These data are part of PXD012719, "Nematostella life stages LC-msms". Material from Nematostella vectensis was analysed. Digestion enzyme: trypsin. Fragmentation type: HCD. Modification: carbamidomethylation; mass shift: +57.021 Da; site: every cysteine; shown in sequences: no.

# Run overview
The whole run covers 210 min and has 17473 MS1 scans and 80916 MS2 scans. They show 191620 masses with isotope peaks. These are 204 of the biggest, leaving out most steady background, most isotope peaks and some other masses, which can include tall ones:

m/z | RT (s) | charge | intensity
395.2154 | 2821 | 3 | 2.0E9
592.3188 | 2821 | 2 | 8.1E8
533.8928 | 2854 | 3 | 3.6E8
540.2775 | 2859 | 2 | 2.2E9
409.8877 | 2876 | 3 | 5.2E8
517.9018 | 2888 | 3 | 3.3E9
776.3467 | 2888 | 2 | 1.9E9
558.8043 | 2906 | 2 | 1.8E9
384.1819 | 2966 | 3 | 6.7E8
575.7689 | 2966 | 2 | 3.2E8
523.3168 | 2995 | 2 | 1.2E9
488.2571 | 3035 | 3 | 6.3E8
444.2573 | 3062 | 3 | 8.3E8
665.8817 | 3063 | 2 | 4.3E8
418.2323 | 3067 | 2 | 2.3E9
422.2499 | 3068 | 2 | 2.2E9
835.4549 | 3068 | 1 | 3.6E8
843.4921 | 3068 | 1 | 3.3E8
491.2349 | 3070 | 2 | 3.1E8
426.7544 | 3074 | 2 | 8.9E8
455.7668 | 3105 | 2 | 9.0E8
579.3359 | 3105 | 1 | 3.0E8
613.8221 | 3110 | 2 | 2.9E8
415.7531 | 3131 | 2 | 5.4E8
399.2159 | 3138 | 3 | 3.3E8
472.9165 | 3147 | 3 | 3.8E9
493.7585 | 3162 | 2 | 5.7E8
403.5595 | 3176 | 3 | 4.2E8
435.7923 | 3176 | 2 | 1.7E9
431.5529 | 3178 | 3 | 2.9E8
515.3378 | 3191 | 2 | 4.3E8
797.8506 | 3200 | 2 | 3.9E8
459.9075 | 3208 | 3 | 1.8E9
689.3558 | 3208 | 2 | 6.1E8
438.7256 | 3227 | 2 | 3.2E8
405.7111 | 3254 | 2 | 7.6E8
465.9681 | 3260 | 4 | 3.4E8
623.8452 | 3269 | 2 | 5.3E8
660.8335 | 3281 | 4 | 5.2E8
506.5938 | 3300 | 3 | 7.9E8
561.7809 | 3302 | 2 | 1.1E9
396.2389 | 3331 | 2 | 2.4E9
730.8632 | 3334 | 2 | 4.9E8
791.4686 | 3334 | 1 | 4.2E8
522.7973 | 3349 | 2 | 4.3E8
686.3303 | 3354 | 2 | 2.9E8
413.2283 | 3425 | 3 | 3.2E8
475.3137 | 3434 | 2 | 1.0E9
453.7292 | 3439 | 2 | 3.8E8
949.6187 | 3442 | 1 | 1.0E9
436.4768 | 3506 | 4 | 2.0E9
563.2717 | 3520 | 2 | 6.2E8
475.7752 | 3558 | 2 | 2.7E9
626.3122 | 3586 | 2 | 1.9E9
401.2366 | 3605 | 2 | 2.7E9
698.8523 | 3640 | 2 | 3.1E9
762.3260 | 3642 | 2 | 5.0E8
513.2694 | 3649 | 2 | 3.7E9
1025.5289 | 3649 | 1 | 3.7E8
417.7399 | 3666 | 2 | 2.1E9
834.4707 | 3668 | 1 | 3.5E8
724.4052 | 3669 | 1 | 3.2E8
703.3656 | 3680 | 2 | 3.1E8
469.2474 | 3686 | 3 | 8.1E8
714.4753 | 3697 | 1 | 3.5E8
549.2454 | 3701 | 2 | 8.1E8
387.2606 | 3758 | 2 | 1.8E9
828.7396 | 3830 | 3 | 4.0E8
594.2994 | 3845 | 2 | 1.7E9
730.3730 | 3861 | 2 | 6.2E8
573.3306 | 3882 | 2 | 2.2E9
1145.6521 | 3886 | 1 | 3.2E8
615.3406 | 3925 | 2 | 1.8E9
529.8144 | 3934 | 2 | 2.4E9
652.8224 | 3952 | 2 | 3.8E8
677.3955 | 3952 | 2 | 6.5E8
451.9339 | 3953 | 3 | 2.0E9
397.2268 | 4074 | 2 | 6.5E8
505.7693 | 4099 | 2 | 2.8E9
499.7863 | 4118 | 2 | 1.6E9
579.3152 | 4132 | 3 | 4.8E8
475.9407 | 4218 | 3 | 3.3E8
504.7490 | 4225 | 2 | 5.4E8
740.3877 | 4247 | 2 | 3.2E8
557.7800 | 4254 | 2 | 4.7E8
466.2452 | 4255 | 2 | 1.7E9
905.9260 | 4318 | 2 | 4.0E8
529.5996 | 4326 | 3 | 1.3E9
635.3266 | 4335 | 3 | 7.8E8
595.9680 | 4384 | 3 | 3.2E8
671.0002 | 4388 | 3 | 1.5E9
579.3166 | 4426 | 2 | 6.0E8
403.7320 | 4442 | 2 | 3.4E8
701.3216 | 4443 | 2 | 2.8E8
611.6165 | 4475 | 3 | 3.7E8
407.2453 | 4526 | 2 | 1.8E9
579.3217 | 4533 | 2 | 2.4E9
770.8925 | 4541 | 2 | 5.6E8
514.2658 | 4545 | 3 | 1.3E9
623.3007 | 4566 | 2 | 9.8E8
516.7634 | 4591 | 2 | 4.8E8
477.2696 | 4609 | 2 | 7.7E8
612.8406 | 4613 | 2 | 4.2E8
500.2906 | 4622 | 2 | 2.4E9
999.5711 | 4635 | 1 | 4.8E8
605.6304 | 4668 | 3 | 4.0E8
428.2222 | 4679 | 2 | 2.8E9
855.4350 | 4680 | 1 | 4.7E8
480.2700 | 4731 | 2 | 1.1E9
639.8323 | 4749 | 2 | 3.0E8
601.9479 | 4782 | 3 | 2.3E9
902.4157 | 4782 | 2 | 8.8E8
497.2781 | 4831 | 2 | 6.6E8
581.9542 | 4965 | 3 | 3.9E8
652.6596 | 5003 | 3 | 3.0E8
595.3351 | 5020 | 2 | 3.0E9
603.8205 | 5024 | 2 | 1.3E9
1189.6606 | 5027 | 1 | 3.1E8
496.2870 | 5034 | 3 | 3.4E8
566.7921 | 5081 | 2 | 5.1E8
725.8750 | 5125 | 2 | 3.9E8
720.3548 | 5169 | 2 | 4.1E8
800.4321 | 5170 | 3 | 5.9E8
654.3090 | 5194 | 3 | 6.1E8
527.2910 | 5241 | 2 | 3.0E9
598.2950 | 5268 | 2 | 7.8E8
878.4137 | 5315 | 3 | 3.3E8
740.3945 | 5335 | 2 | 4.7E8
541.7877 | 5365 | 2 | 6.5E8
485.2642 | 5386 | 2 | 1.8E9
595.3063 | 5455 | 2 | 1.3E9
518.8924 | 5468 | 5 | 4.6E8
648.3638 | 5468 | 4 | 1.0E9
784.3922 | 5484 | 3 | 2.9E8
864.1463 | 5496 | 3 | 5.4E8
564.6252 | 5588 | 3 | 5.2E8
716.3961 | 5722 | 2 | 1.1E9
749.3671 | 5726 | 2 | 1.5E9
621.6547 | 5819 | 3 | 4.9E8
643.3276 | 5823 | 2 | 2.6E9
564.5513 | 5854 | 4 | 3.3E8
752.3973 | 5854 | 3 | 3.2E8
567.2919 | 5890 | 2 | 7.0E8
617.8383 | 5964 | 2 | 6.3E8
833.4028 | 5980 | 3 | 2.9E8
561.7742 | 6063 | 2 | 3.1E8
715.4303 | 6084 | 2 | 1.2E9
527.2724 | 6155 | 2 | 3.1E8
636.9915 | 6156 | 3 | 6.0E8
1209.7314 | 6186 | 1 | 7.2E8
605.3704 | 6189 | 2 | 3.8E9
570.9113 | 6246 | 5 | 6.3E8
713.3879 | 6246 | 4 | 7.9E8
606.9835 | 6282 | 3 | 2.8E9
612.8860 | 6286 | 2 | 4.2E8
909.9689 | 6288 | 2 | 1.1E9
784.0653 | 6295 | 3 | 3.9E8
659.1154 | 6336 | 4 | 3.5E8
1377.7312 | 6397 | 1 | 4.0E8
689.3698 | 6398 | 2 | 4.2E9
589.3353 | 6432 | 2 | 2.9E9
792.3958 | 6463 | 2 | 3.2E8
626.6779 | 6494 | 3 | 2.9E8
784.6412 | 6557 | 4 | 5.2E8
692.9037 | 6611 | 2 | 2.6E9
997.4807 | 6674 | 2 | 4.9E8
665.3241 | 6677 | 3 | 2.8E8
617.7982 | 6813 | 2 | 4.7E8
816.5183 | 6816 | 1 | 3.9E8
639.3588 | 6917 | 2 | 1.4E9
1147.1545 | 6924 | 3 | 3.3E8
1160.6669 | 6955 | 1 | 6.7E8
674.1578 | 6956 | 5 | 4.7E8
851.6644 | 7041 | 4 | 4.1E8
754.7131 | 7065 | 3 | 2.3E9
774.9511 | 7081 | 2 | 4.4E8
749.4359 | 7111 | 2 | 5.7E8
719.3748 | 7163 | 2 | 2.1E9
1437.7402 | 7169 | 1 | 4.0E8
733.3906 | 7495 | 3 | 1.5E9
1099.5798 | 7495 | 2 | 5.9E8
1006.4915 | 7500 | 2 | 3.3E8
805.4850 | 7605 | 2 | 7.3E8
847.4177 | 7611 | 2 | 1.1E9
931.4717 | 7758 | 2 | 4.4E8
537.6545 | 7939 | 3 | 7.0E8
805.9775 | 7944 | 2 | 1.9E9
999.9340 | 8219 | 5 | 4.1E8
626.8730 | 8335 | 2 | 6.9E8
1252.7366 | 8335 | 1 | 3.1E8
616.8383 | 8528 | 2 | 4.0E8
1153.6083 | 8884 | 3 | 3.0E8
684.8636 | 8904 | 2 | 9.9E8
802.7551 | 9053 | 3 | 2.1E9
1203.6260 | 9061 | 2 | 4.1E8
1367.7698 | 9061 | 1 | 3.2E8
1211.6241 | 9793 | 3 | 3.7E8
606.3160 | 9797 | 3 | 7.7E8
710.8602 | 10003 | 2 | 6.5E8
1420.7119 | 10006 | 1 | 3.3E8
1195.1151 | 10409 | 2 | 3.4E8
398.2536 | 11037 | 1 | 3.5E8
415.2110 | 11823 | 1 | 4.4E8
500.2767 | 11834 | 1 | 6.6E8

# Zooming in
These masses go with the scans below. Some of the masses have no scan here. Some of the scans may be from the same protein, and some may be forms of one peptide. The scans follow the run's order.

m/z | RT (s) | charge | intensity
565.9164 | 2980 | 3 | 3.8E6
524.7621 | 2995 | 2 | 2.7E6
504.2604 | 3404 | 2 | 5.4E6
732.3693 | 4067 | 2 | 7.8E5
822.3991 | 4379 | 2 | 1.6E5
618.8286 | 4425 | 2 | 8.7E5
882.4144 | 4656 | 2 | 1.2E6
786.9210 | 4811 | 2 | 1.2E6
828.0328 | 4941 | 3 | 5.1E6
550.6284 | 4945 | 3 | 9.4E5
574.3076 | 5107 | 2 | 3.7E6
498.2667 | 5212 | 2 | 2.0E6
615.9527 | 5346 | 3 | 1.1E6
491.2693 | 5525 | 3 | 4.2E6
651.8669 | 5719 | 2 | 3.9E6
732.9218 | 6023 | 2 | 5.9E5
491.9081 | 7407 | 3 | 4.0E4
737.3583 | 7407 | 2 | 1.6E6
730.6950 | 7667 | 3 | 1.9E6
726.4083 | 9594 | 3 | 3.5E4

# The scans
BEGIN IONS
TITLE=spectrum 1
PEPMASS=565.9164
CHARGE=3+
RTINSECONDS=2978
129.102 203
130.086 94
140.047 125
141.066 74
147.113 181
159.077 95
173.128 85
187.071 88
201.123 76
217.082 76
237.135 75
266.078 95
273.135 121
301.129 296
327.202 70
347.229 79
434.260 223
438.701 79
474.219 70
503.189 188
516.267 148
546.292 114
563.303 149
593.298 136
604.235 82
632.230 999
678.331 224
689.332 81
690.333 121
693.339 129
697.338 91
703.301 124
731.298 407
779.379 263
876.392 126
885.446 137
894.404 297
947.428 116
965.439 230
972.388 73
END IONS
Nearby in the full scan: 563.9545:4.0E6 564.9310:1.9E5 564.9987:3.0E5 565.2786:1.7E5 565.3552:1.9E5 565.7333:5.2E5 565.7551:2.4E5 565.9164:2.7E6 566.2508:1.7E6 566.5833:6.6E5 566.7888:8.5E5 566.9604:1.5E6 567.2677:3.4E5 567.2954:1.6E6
Best hit: no confident match

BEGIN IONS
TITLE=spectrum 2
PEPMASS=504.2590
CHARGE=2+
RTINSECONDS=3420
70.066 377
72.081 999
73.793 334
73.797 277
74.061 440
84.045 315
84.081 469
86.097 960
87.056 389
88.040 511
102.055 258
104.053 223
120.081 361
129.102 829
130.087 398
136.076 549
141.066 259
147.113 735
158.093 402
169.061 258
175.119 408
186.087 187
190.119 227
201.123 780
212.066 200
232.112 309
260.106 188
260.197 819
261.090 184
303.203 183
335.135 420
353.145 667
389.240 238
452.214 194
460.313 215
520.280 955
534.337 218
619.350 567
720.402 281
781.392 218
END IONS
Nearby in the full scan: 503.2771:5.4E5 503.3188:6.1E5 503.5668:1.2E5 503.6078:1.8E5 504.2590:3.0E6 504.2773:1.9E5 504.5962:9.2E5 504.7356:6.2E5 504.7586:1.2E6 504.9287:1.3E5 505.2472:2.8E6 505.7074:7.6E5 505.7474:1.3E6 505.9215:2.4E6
Best hit: EGTTVMELK
Confidence in the match: 99%
Peak assignments: 72.081 is imm V, 74.061 is imm T, 84.045 is imm E-H2O, 84.081 is imm K-NH3, 86.097 is imm L/I, 102.055 is a1, 104.053 is imm M, 129.102 is y1-H2O, 130.087 is y1-NH3, 147.113 is y1, 169.061 is b2-H2O, 260.197 is y2, 389.240 is y3, 520.280 is y4, 619.350 is y5, 720.402 is y6

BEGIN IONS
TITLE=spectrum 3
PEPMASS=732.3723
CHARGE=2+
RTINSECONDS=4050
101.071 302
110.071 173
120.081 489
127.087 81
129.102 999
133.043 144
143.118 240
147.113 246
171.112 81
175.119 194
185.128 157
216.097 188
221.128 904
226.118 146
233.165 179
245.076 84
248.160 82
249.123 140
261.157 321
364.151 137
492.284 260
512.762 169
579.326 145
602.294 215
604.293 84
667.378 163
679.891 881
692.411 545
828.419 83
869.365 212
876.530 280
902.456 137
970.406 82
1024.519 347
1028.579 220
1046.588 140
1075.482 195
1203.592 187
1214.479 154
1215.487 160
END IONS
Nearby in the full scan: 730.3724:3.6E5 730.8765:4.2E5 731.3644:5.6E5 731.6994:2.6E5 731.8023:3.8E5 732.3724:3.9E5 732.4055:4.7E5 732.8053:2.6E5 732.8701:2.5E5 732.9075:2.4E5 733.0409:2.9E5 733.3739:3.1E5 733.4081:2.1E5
Best hit: LFKDDQLLDDNK
Confidence in the match: 90%
Peak assignments: 101.071 is imm Q, 120.081 is imm F, 129.102 is y1-H2O, 147.113 is y1, 233.165 is a2, 261.157 is b2, 602.294 is b10++, 604.293 is y5, 828.419 is y7-NH3, 1075.482 is y9, 1203.592 is b10

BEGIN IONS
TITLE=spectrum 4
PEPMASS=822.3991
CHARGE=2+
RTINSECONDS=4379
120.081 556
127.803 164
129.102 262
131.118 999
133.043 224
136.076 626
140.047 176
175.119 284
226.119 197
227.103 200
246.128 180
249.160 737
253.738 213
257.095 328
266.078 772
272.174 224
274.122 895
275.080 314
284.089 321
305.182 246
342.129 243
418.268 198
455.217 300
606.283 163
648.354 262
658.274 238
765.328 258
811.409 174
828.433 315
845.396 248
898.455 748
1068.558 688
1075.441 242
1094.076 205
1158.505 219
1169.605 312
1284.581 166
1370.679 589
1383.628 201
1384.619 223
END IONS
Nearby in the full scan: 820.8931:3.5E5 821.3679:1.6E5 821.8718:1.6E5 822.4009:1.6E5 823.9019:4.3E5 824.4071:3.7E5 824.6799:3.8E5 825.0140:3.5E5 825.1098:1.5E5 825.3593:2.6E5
Best hit: LCNSTGISYTEIASK
Confidence in the match: 99%
Peak assignments: 129.102 is y1-H2O, 133.043 is imm C(cam), 136.076 is imm Y, 246.128 is a2, 274.122 is b2, 305.182 is y3, 418.268 is y4, 648.354 is y6, 898.455 is y8, 1068.558 is y10, 1169.605 is y11, 1370.679 is y13

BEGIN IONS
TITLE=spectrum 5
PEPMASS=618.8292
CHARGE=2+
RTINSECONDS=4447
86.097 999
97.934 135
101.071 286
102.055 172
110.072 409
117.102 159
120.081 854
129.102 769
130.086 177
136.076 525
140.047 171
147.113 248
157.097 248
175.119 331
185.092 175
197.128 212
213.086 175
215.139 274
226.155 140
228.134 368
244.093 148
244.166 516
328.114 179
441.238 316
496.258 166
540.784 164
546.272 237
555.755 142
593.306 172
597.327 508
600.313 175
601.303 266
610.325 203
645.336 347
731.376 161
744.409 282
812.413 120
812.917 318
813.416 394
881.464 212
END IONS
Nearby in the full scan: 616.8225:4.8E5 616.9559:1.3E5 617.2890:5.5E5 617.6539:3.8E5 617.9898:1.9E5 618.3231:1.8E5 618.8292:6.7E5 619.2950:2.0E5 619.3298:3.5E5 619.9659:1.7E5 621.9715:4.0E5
Best hit: (+43.01)-LAQHVVGMNPK
Confidence in the match: 85%
Peak assignments: 86.097 is imm L/I, 101.071 is imm Q, 110.072 is imm H, 129.102 is a1, 130.086 is y1-NH3, 147.113 is y1, 157.097 is b1, 226.155 is y2-H2O, 228.134 is b2, 244.166 is y2, 441.238 is y8++, 540.784 is y10++, 546.272 is y5, 645.336 is y6, 731.376 is b7-NH3, 744.409 is y7, 881.464 is y8

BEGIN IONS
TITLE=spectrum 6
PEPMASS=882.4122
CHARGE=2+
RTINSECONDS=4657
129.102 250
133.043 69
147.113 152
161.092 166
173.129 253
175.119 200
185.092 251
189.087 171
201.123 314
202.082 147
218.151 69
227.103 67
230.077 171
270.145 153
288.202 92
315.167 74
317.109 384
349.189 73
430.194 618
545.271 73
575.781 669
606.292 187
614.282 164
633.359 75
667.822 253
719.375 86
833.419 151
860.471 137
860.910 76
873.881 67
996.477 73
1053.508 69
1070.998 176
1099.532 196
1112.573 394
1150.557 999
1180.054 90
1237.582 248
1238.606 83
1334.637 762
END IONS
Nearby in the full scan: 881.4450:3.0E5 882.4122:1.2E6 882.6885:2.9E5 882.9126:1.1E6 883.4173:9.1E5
Best hit: LSNDPSPGYNIEQMAK
Confidence in the match: 90%
Peak assignments: 129.102 is y1-H2O, 147.113 is y1, 173.129 is a2, 185.092 is internal PS, 201.123 is b2, 202.082 is internal SN, 218.151 is y2, 230.077 is internal ND, 315.167 is b3, 317.109 is internal SND, 349.189 is y3, 430.194 is b4, 545.271 is internal PGYNI, 575.781 is y10++, 606.292 is y5, 614.282 is b6, 667.822 is y12++, 719.375 is y6, 833.419 is y7, 996.477 is y8, 1053.508 is y9, 1150.557 is y10, 1237.582 is y11, 1334.637 is y12

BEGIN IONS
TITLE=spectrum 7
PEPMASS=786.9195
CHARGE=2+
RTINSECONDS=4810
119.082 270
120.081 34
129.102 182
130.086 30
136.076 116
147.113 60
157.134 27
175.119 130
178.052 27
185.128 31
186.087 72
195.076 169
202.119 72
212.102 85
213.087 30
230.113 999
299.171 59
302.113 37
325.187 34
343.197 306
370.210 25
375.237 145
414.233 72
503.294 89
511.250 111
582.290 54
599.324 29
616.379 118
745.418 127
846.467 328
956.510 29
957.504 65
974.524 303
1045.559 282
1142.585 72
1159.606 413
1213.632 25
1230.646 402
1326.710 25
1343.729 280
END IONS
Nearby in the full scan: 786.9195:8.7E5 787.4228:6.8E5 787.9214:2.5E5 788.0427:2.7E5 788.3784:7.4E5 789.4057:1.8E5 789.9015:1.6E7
Best hit: TQLANAQTELQSLR
Confidence in the match: 99%
Peak assignments: 157.134 is internal LA-CO, 175.119 is y1, 185.128 is internal LA, 186.087 is internal AN, 202.119 is a2, 212.102 is b2-H2O, 213.087 is b2-NH3, 230.113 is b2, 299.171 is internal LAN, 325.187 is b3-H2O, 343.197 is b3, 370.210 is internal LANA, 375.237 is y3, 414.233 is b4, 503.294 is y4, 511.250 is b5-NH3, 582.290 is b6-NH3, 599.324 is b6, 616.379 is y5, 745.418 is y6, 846.467 is y7, 956.510 is y8-H2O, 957.504 is y8-NH3, 974.524 is y8, 1045.559 is y9, 1142.585 is y10-NH3, 1159.606 is y10, 1213.632 is y11-NH3, 1230.646 is y11, 1326.710 is y12-NH3, 1343.729 is y12

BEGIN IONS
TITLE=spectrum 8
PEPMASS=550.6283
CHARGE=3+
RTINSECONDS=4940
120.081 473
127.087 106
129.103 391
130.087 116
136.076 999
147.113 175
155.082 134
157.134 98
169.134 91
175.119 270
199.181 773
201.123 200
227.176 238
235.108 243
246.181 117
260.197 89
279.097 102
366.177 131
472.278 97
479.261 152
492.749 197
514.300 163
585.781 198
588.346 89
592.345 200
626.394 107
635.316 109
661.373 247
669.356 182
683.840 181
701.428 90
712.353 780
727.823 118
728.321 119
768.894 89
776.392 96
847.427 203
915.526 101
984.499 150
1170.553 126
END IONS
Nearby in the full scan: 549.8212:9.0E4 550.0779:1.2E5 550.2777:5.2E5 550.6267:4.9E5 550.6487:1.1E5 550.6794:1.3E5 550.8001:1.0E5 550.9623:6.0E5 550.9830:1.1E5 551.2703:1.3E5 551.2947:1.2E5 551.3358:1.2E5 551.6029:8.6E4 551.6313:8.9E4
Best hit: LLGPVGEHADFPIER
Confidence in the match: 99%
Peak assignments: 120.081 is imm F, 127.087 is internal GP-CO, 155.082 is internal GP, 175.119 is y1, 199.181 is a2, 227.176 is b2, 492.749 is y8++, 514.300 is y4, 585.781 is y10++, 635.316 is y11++, 661.373 is y5, 683.840 is y12++, 712.353 is y13++, 768.894 is y14++, 776.392 is y6, 847.427 is y7, 984.499 is y8, 1170.553 is y10

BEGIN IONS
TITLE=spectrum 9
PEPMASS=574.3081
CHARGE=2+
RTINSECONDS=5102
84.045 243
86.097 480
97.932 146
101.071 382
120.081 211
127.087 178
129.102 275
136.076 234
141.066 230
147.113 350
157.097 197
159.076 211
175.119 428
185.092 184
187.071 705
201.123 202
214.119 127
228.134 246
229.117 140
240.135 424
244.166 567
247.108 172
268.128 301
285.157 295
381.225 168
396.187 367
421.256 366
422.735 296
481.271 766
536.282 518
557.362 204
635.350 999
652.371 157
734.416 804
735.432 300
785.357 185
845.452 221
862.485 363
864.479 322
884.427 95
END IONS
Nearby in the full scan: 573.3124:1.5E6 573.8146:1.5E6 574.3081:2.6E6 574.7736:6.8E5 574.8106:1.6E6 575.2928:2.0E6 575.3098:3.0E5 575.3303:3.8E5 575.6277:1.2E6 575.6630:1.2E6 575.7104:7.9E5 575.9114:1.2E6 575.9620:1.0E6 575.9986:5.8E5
Best hit: EGVQVVDFVR
Confidence in the match: 99%
Peak assignments: 84.045 is imm E-H2O, 101.071 is imm Q, 120.081 is imm F, 129.102 is internal GV-CO, 157.097 is internal GV, 159.076 is a2, 175.119 is y1, 187.071 is b2, 228.134 is internal VQ, 268.128 is b3-H2O, 285.157 is internal GVQ, 396.187 is b4-H2O, 421.256 is y3, 422.735 is y7-H2O++, 481.271 is y8++, 536.282 is y4, 635.350 is y5, 734.416 is y6, 845.452 is y7-NH3, 862.485 is y7

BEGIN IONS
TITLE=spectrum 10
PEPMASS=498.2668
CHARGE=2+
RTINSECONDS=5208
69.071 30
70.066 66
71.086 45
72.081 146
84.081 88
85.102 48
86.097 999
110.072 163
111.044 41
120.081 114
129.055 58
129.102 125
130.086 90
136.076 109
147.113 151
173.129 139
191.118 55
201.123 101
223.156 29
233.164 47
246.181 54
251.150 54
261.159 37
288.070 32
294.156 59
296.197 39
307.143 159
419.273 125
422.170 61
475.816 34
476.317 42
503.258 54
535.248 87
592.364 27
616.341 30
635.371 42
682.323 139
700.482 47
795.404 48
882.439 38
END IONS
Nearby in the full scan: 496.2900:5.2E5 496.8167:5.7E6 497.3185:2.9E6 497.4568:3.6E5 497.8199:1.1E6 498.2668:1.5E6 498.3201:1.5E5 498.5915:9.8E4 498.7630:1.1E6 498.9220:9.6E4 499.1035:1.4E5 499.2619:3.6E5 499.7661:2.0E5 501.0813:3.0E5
Best hit: LSIFLDCK
Confidence in the match: 99%
Peak assignments: 84.081 is imm K-NH3, 86.097 is imm L/I, 120.081 is imm F, 129.102 is y1-H2O, 130.086 is y1-NH3, 147.113 is y1, 173.129 is a2, 201.123 is b2, 233.164 is internal IF-CO, 261.159 is internal IF, 296.197 is b3-H2O, 307.143 is y2, 422.170 is y3, 682.323 is y5, 795.404 is y6, 882.439 is y7

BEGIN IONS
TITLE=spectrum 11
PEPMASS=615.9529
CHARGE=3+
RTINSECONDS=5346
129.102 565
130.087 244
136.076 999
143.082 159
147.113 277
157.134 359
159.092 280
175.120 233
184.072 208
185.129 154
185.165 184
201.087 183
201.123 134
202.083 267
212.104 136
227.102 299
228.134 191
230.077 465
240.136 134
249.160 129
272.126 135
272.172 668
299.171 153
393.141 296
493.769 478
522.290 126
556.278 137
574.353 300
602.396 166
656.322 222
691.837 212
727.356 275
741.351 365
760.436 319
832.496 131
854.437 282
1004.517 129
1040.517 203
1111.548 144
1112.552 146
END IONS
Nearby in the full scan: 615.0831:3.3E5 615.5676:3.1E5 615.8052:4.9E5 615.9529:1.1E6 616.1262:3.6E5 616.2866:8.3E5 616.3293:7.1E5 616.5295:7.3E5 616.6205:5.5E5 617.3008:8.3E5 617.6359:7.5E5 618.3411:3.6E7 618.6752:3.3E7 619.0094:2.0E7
Best hit: NDYAAAEAWLHEQAEK
Confidence in the match: 99%
Peak assignments: 129.102 is y1-H2O, 130.087 is y1-NH3, 136.076 is imm Y, 143.082 is internal AA, 147.113 is y1, 159.092 is imm W, 201.087 is internal AE, 202.083 is a2, 230.077 is b2, 272.126 is internal AAE, 393.141 is b3, 556.278 is y9++, 656.322 is y11++, 691.837 is y12++, 727.356 is y13++, 741.351 is y6, 854.437 is y7, 1040.517 is y8, 1111.548 is y9, 1112.552 is y9 M+1

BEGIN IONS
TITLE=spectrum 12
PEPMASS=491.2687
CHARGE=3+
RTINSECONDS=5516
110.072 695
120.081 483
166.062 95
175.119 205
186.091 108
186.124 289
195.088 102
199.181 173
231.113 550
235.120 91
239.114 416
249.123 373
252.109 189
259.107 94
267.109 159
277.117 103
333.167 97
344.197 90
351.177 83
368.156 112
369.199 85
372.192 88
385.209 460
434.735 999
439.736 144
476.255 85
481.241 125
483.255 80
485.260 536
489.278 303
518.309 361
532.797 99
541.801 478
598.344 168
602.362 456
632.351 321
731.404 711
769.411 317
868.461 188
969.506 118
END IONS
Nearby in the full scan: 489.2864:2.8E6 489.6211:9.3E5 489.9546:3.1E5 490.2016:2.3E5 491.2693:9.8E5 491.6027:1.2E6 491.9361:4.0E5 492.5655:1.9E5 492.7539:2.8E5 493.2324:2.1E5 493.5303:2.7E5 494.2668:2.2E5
Best hit: EFILTHELSNLR
Confidence in the match: 99%
Peak assignments: 110.072 is imm H, 120.081 is imm F, 175.119 is y1, 239.114 is internal TH, 249.123 is a2, 259.107 is b2-H2O, 267.109 is internal HE, 277.117 is b2, 368.156 is internal THE, 372.192 is b3-H2O, 434.735 is y7++, 476.255 is y8-H2O++, 481.241 is internal LTHE, 483.255 is b8-H2O++, 485.260 is y8++, 489.278 is y4, 532.797 is y9-H2O++, 541.801 is y9++, 598.344 is y10++, 602.362 is y5, 731.404 is y6, 868.461 is y7, 969.506 is y8

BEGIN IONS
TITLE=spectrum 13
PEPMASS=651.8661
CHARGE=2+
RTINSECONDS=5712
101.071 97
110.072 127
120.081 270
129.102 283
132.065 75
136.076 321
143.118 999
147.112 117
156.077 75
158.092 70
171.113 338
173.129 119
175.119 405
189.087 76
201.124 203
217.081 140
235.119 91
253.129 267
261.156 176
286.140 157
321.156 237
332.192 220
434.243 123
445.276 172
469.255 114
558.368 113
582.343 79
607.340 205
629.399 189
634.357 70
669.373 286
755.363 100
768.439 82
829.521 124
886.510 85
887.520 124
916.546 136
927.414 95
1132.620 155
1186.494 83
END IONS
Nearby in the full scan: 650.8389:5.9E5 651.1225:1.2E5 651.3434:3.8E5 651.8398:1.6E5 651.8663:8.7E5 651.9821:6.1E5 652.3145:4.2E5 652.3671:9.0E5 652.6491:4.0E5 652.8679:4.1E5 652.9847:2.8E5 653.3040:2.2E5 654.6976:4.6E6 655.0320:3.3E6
Best hit: GIDTSSLALLANK
Confidence in the match: 99%
Peak assignments: 129.102 is y1-H2O, 143.118 is a2, 147.112 is y1, 171.113 is b2, 173.129 is internal SL-CO, 189.087 is internal TS, 201.124 is internal SL, 217.081 is internal DT, 261.156 is y2, 286.140 is b3, 332.192 is y3, 445.276 is y4, 629.399 is y6, 829.521 is y8, 916.546 is y9, 1132.620 is y11

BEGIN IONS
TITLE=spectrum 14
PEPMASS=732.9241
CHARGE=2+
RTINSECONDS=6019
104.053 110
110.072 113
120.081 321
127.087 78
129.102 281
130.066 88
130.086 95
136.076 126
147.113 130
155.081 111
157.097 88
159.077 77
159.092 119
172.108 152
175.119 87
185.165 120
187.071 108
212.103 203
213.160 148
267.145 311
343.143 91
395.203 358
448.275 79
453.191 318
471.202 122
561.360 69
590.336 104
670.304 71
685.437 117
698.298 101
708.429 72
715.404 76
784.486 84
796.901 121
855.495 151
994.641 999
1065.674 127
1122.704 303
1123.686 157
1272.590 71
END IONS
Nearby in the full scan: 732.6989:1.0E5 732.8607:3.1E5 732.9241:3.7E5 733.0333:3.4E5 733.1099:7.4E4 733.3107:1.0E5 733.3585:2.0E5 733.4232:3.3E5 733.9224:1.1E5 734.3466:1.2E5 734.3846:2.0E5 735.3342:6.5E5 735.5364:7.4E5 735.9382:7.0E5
Best hit: GPGMGAPLVAVAVVAR
Confidence in the match: 90%
Peak assignments: 104.053 is imm M, 127.087 is a2, 155.081 is b2, 175.119 is y1, 185.165 is internal LV-CO, 212.103 is b3, 213.160 is internal LV, 343.143 is b4, 453.191 is b6-H2O, 471.202 is b6, 685.437 is y7, 994.641 is y10, 1065.674 is y11, 1122.704 is y12

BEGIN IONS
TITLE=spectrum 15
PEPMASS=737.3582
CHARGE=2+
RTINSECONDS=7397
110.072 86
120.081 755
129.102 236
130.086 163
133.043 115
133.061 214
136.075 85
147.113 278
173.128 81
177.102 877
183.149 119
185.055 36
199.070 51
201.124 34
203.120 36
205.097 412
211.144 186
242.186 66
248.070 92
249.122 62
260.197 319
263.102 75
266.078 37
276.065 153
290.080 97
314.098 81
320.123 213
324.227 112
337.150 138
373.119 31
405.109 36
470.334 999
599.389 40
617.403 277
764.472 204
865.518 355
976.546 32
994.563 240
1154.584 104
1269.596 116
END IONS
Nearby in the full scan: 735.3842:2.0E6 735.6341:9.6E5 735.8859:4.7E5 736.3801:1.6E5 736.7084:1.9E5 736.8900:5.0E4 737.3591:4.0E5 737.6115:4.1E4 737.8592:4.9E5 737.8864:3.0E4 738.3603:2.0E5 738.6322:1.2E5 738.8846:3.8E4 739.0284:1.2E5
Best hit: GFDCETFFPILK
Confidence in the match: 99%
Peak assignments: 120.081 is imm F, 129.102 is y1-H2O, 130.086 is y1-NH3, 133.043 is imm C(cam), 147.113 is y1, 177.102 is a2, 183.149 is internal PI-CO, 205.097 is b2, 211.144 is internal PI, 242.186 is y2-H2O, 248.070 is internal DC-CO, 249.122 is internal TF, 260.197 is y2, 263.102 is internal FD, 276.065 is internal DC, 290.080 is internal CE, 320.123 is b3, 324.227 is internal PIL, 405.109 is internal DCE, 470.334 is y4, 617.403 is y5, 764.472 is y6, 865.518 is y7, 976.546 is y8-H2O, 994.563 is y8, 1154.584 is y9

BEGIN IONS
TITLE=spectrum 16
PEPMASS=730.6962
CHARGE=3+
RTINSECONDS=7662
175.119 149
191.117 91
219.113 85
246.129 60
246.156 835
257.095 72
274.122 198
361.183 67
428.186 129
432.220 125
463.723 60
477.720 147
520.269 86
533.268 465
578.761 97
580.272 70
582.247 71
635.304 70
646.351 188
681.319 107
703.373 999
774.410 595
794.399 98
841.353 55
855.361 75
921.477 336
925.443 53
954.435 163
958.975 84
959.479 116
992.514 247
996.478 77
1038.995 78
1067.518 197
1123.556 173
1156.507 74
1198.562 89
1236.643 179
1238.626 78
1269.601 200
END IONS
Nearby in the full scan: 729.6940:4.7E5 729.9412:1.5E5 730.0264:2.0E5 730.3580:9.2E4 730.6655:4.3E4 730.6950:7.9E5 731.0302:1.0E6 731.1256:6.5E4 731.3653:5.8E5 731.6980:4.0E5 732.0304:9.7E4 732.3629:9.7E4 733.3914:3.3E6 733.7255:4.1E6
Best hit: ICTLDDHVLMAFAGLTADAR
Confidence in the match: 99%
Peak assignments: 175.119 is y1, 191.117 is internal AF-CO, 219.113 is internal AF, 246.129 is a2, 246.156 is y2, 274.122 is b2, 361.183 is y3, 428.186 is b7++, 432.220 is y4, 477.720 is b8++, 533.268 is y5, 635.304 is b11++, 646.351 is y6, 703.373 is y7, 774.410 is y8, 794.399 is y15++, 855.361 is b7, 921.477 is y9, 954.435 is b8, 958.975 is y18++, 959.479 is y18++ M+1, 992.514 is y10, 1038.995 is y19++, 1067.518 is b9, 1123.556 is y11, 1198.562 is b10, 1236.643 is y12, 1269.601 is b11

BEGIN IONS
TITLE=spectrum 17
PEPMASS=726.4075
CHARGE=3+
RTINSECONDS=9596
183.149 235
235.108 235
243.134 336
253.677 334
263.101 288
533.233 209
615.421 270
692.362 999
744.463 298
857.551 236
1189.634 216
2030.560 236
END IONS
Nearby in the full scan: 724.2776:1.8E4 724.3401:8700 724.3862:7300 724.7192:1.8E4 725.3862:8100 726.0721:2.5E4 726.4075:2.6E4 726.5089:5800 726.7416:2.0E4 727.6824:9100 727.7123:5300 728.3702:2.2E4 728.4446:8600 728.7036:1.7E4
Best hit: DFNVGIPLTYAQLELLTLR isolated at M+1
Confidence in the match: 90%
Peak assignments: 235.108 is a2, 263.101 is b2, 533.233 is b5, 615.421 is y5, 744.463 is y6, 857.551 is y7

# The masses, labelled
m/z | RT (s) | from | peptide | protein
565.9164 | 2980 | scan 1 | unlabelled | -
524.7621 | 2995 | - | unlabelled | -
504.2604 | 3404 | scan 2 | EGTTVMELK | Elongin-B (A7SFY6)
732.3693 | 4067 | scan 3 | LFKDDQLLDDNK | Elongin-B (A7SFY6)
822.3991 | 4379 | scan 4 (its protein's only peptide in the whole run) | LCNSTGISYTEIASK | Vacuolar protein sorting-associated protein 16 homolog (A7RHU4) (rests on one peptide)
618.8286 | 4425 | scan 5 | (+43.01)-LAQHVVGMNPK | v1g215604
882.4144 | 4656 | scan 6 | LSNDPSPGYNIEQMAK | osgep
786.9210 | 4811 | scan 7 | TQLANAQTELQSLR | FK506-binding protein 15-like domain-containing protein (A7SKD8)
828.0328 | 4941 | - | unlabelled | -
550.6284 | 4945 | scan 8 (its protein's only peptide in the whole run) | LLGPVGEHADFPIER | WD repeat-containing protein 55 homolog (A7RNE8) (rests on one peptide)
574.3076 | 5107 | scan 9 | EGVQVVDFVR | v1g215604
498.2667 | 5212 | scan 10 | LSIFLDCK | Elongin-B (A7SFY6)
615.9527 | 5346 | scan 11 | NDYAAAEAWLHEQAEK | v1g215604
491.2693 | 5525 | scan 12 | EFILTHELSNLR | v1g215604
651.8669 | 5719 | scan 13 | GIDTSSLALLANK | v1g215604
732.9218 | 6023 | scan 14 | GPGMGAPLVAVAVVAR | osgep
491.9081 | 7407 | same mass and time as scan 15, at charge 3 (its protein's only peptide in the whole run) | GFDCETFFPILK | Uncharacterized protein (A7S0N9) (rests on one peptide)
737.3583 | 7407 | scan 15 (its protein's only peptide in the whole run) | GFDCETFFPILK | Uncharacterized protein (A7S0N9) (rests on one peptide)
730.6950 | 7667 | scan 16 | ICTLDDHVLMAFAGLTADAR | Proteasome subunit alpha type (A7RMQ8)
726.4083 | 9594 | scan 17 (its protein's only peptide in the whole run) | DFNVGIPLTYAQLELLTLR isolated at M+1 | Vacuolar protein sorting-associated protein 16 homolog (A7RHU4) (rests on one peptide)

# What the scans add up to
- Scans 2, 3 and 10: 3 peptides of Elongin-B (NEMVEDRAFT_v1g116912, A7SFY6). These scans cover residues 12-28 and 44-55 of its 115 residues.
- Scans 4 and 17: 2 peptides of Vacuolar protein sorting-associated protein 16 homolog (NEMVEDRAFT_v1g228040, A7RHU4). These scans cover residues 412-430 and 489-503 of its 770 residues.
- Scans 5, 9, 11, 12 and 13: 5 peptides of Elongation factor Ts, mitochondrial (v1g215604, A7SPW6). These scans cover residues 29-44, 130-141, 215-238 and 276-285 of its 291 residues.
- Scans 6 and 14: 2 peptides of Probable tRNA N6-adenosine threonylcarbamoyltransferase (osgep, A7SXZ6). These scans cover residues 79-94 and 170-185 of its 335 residues.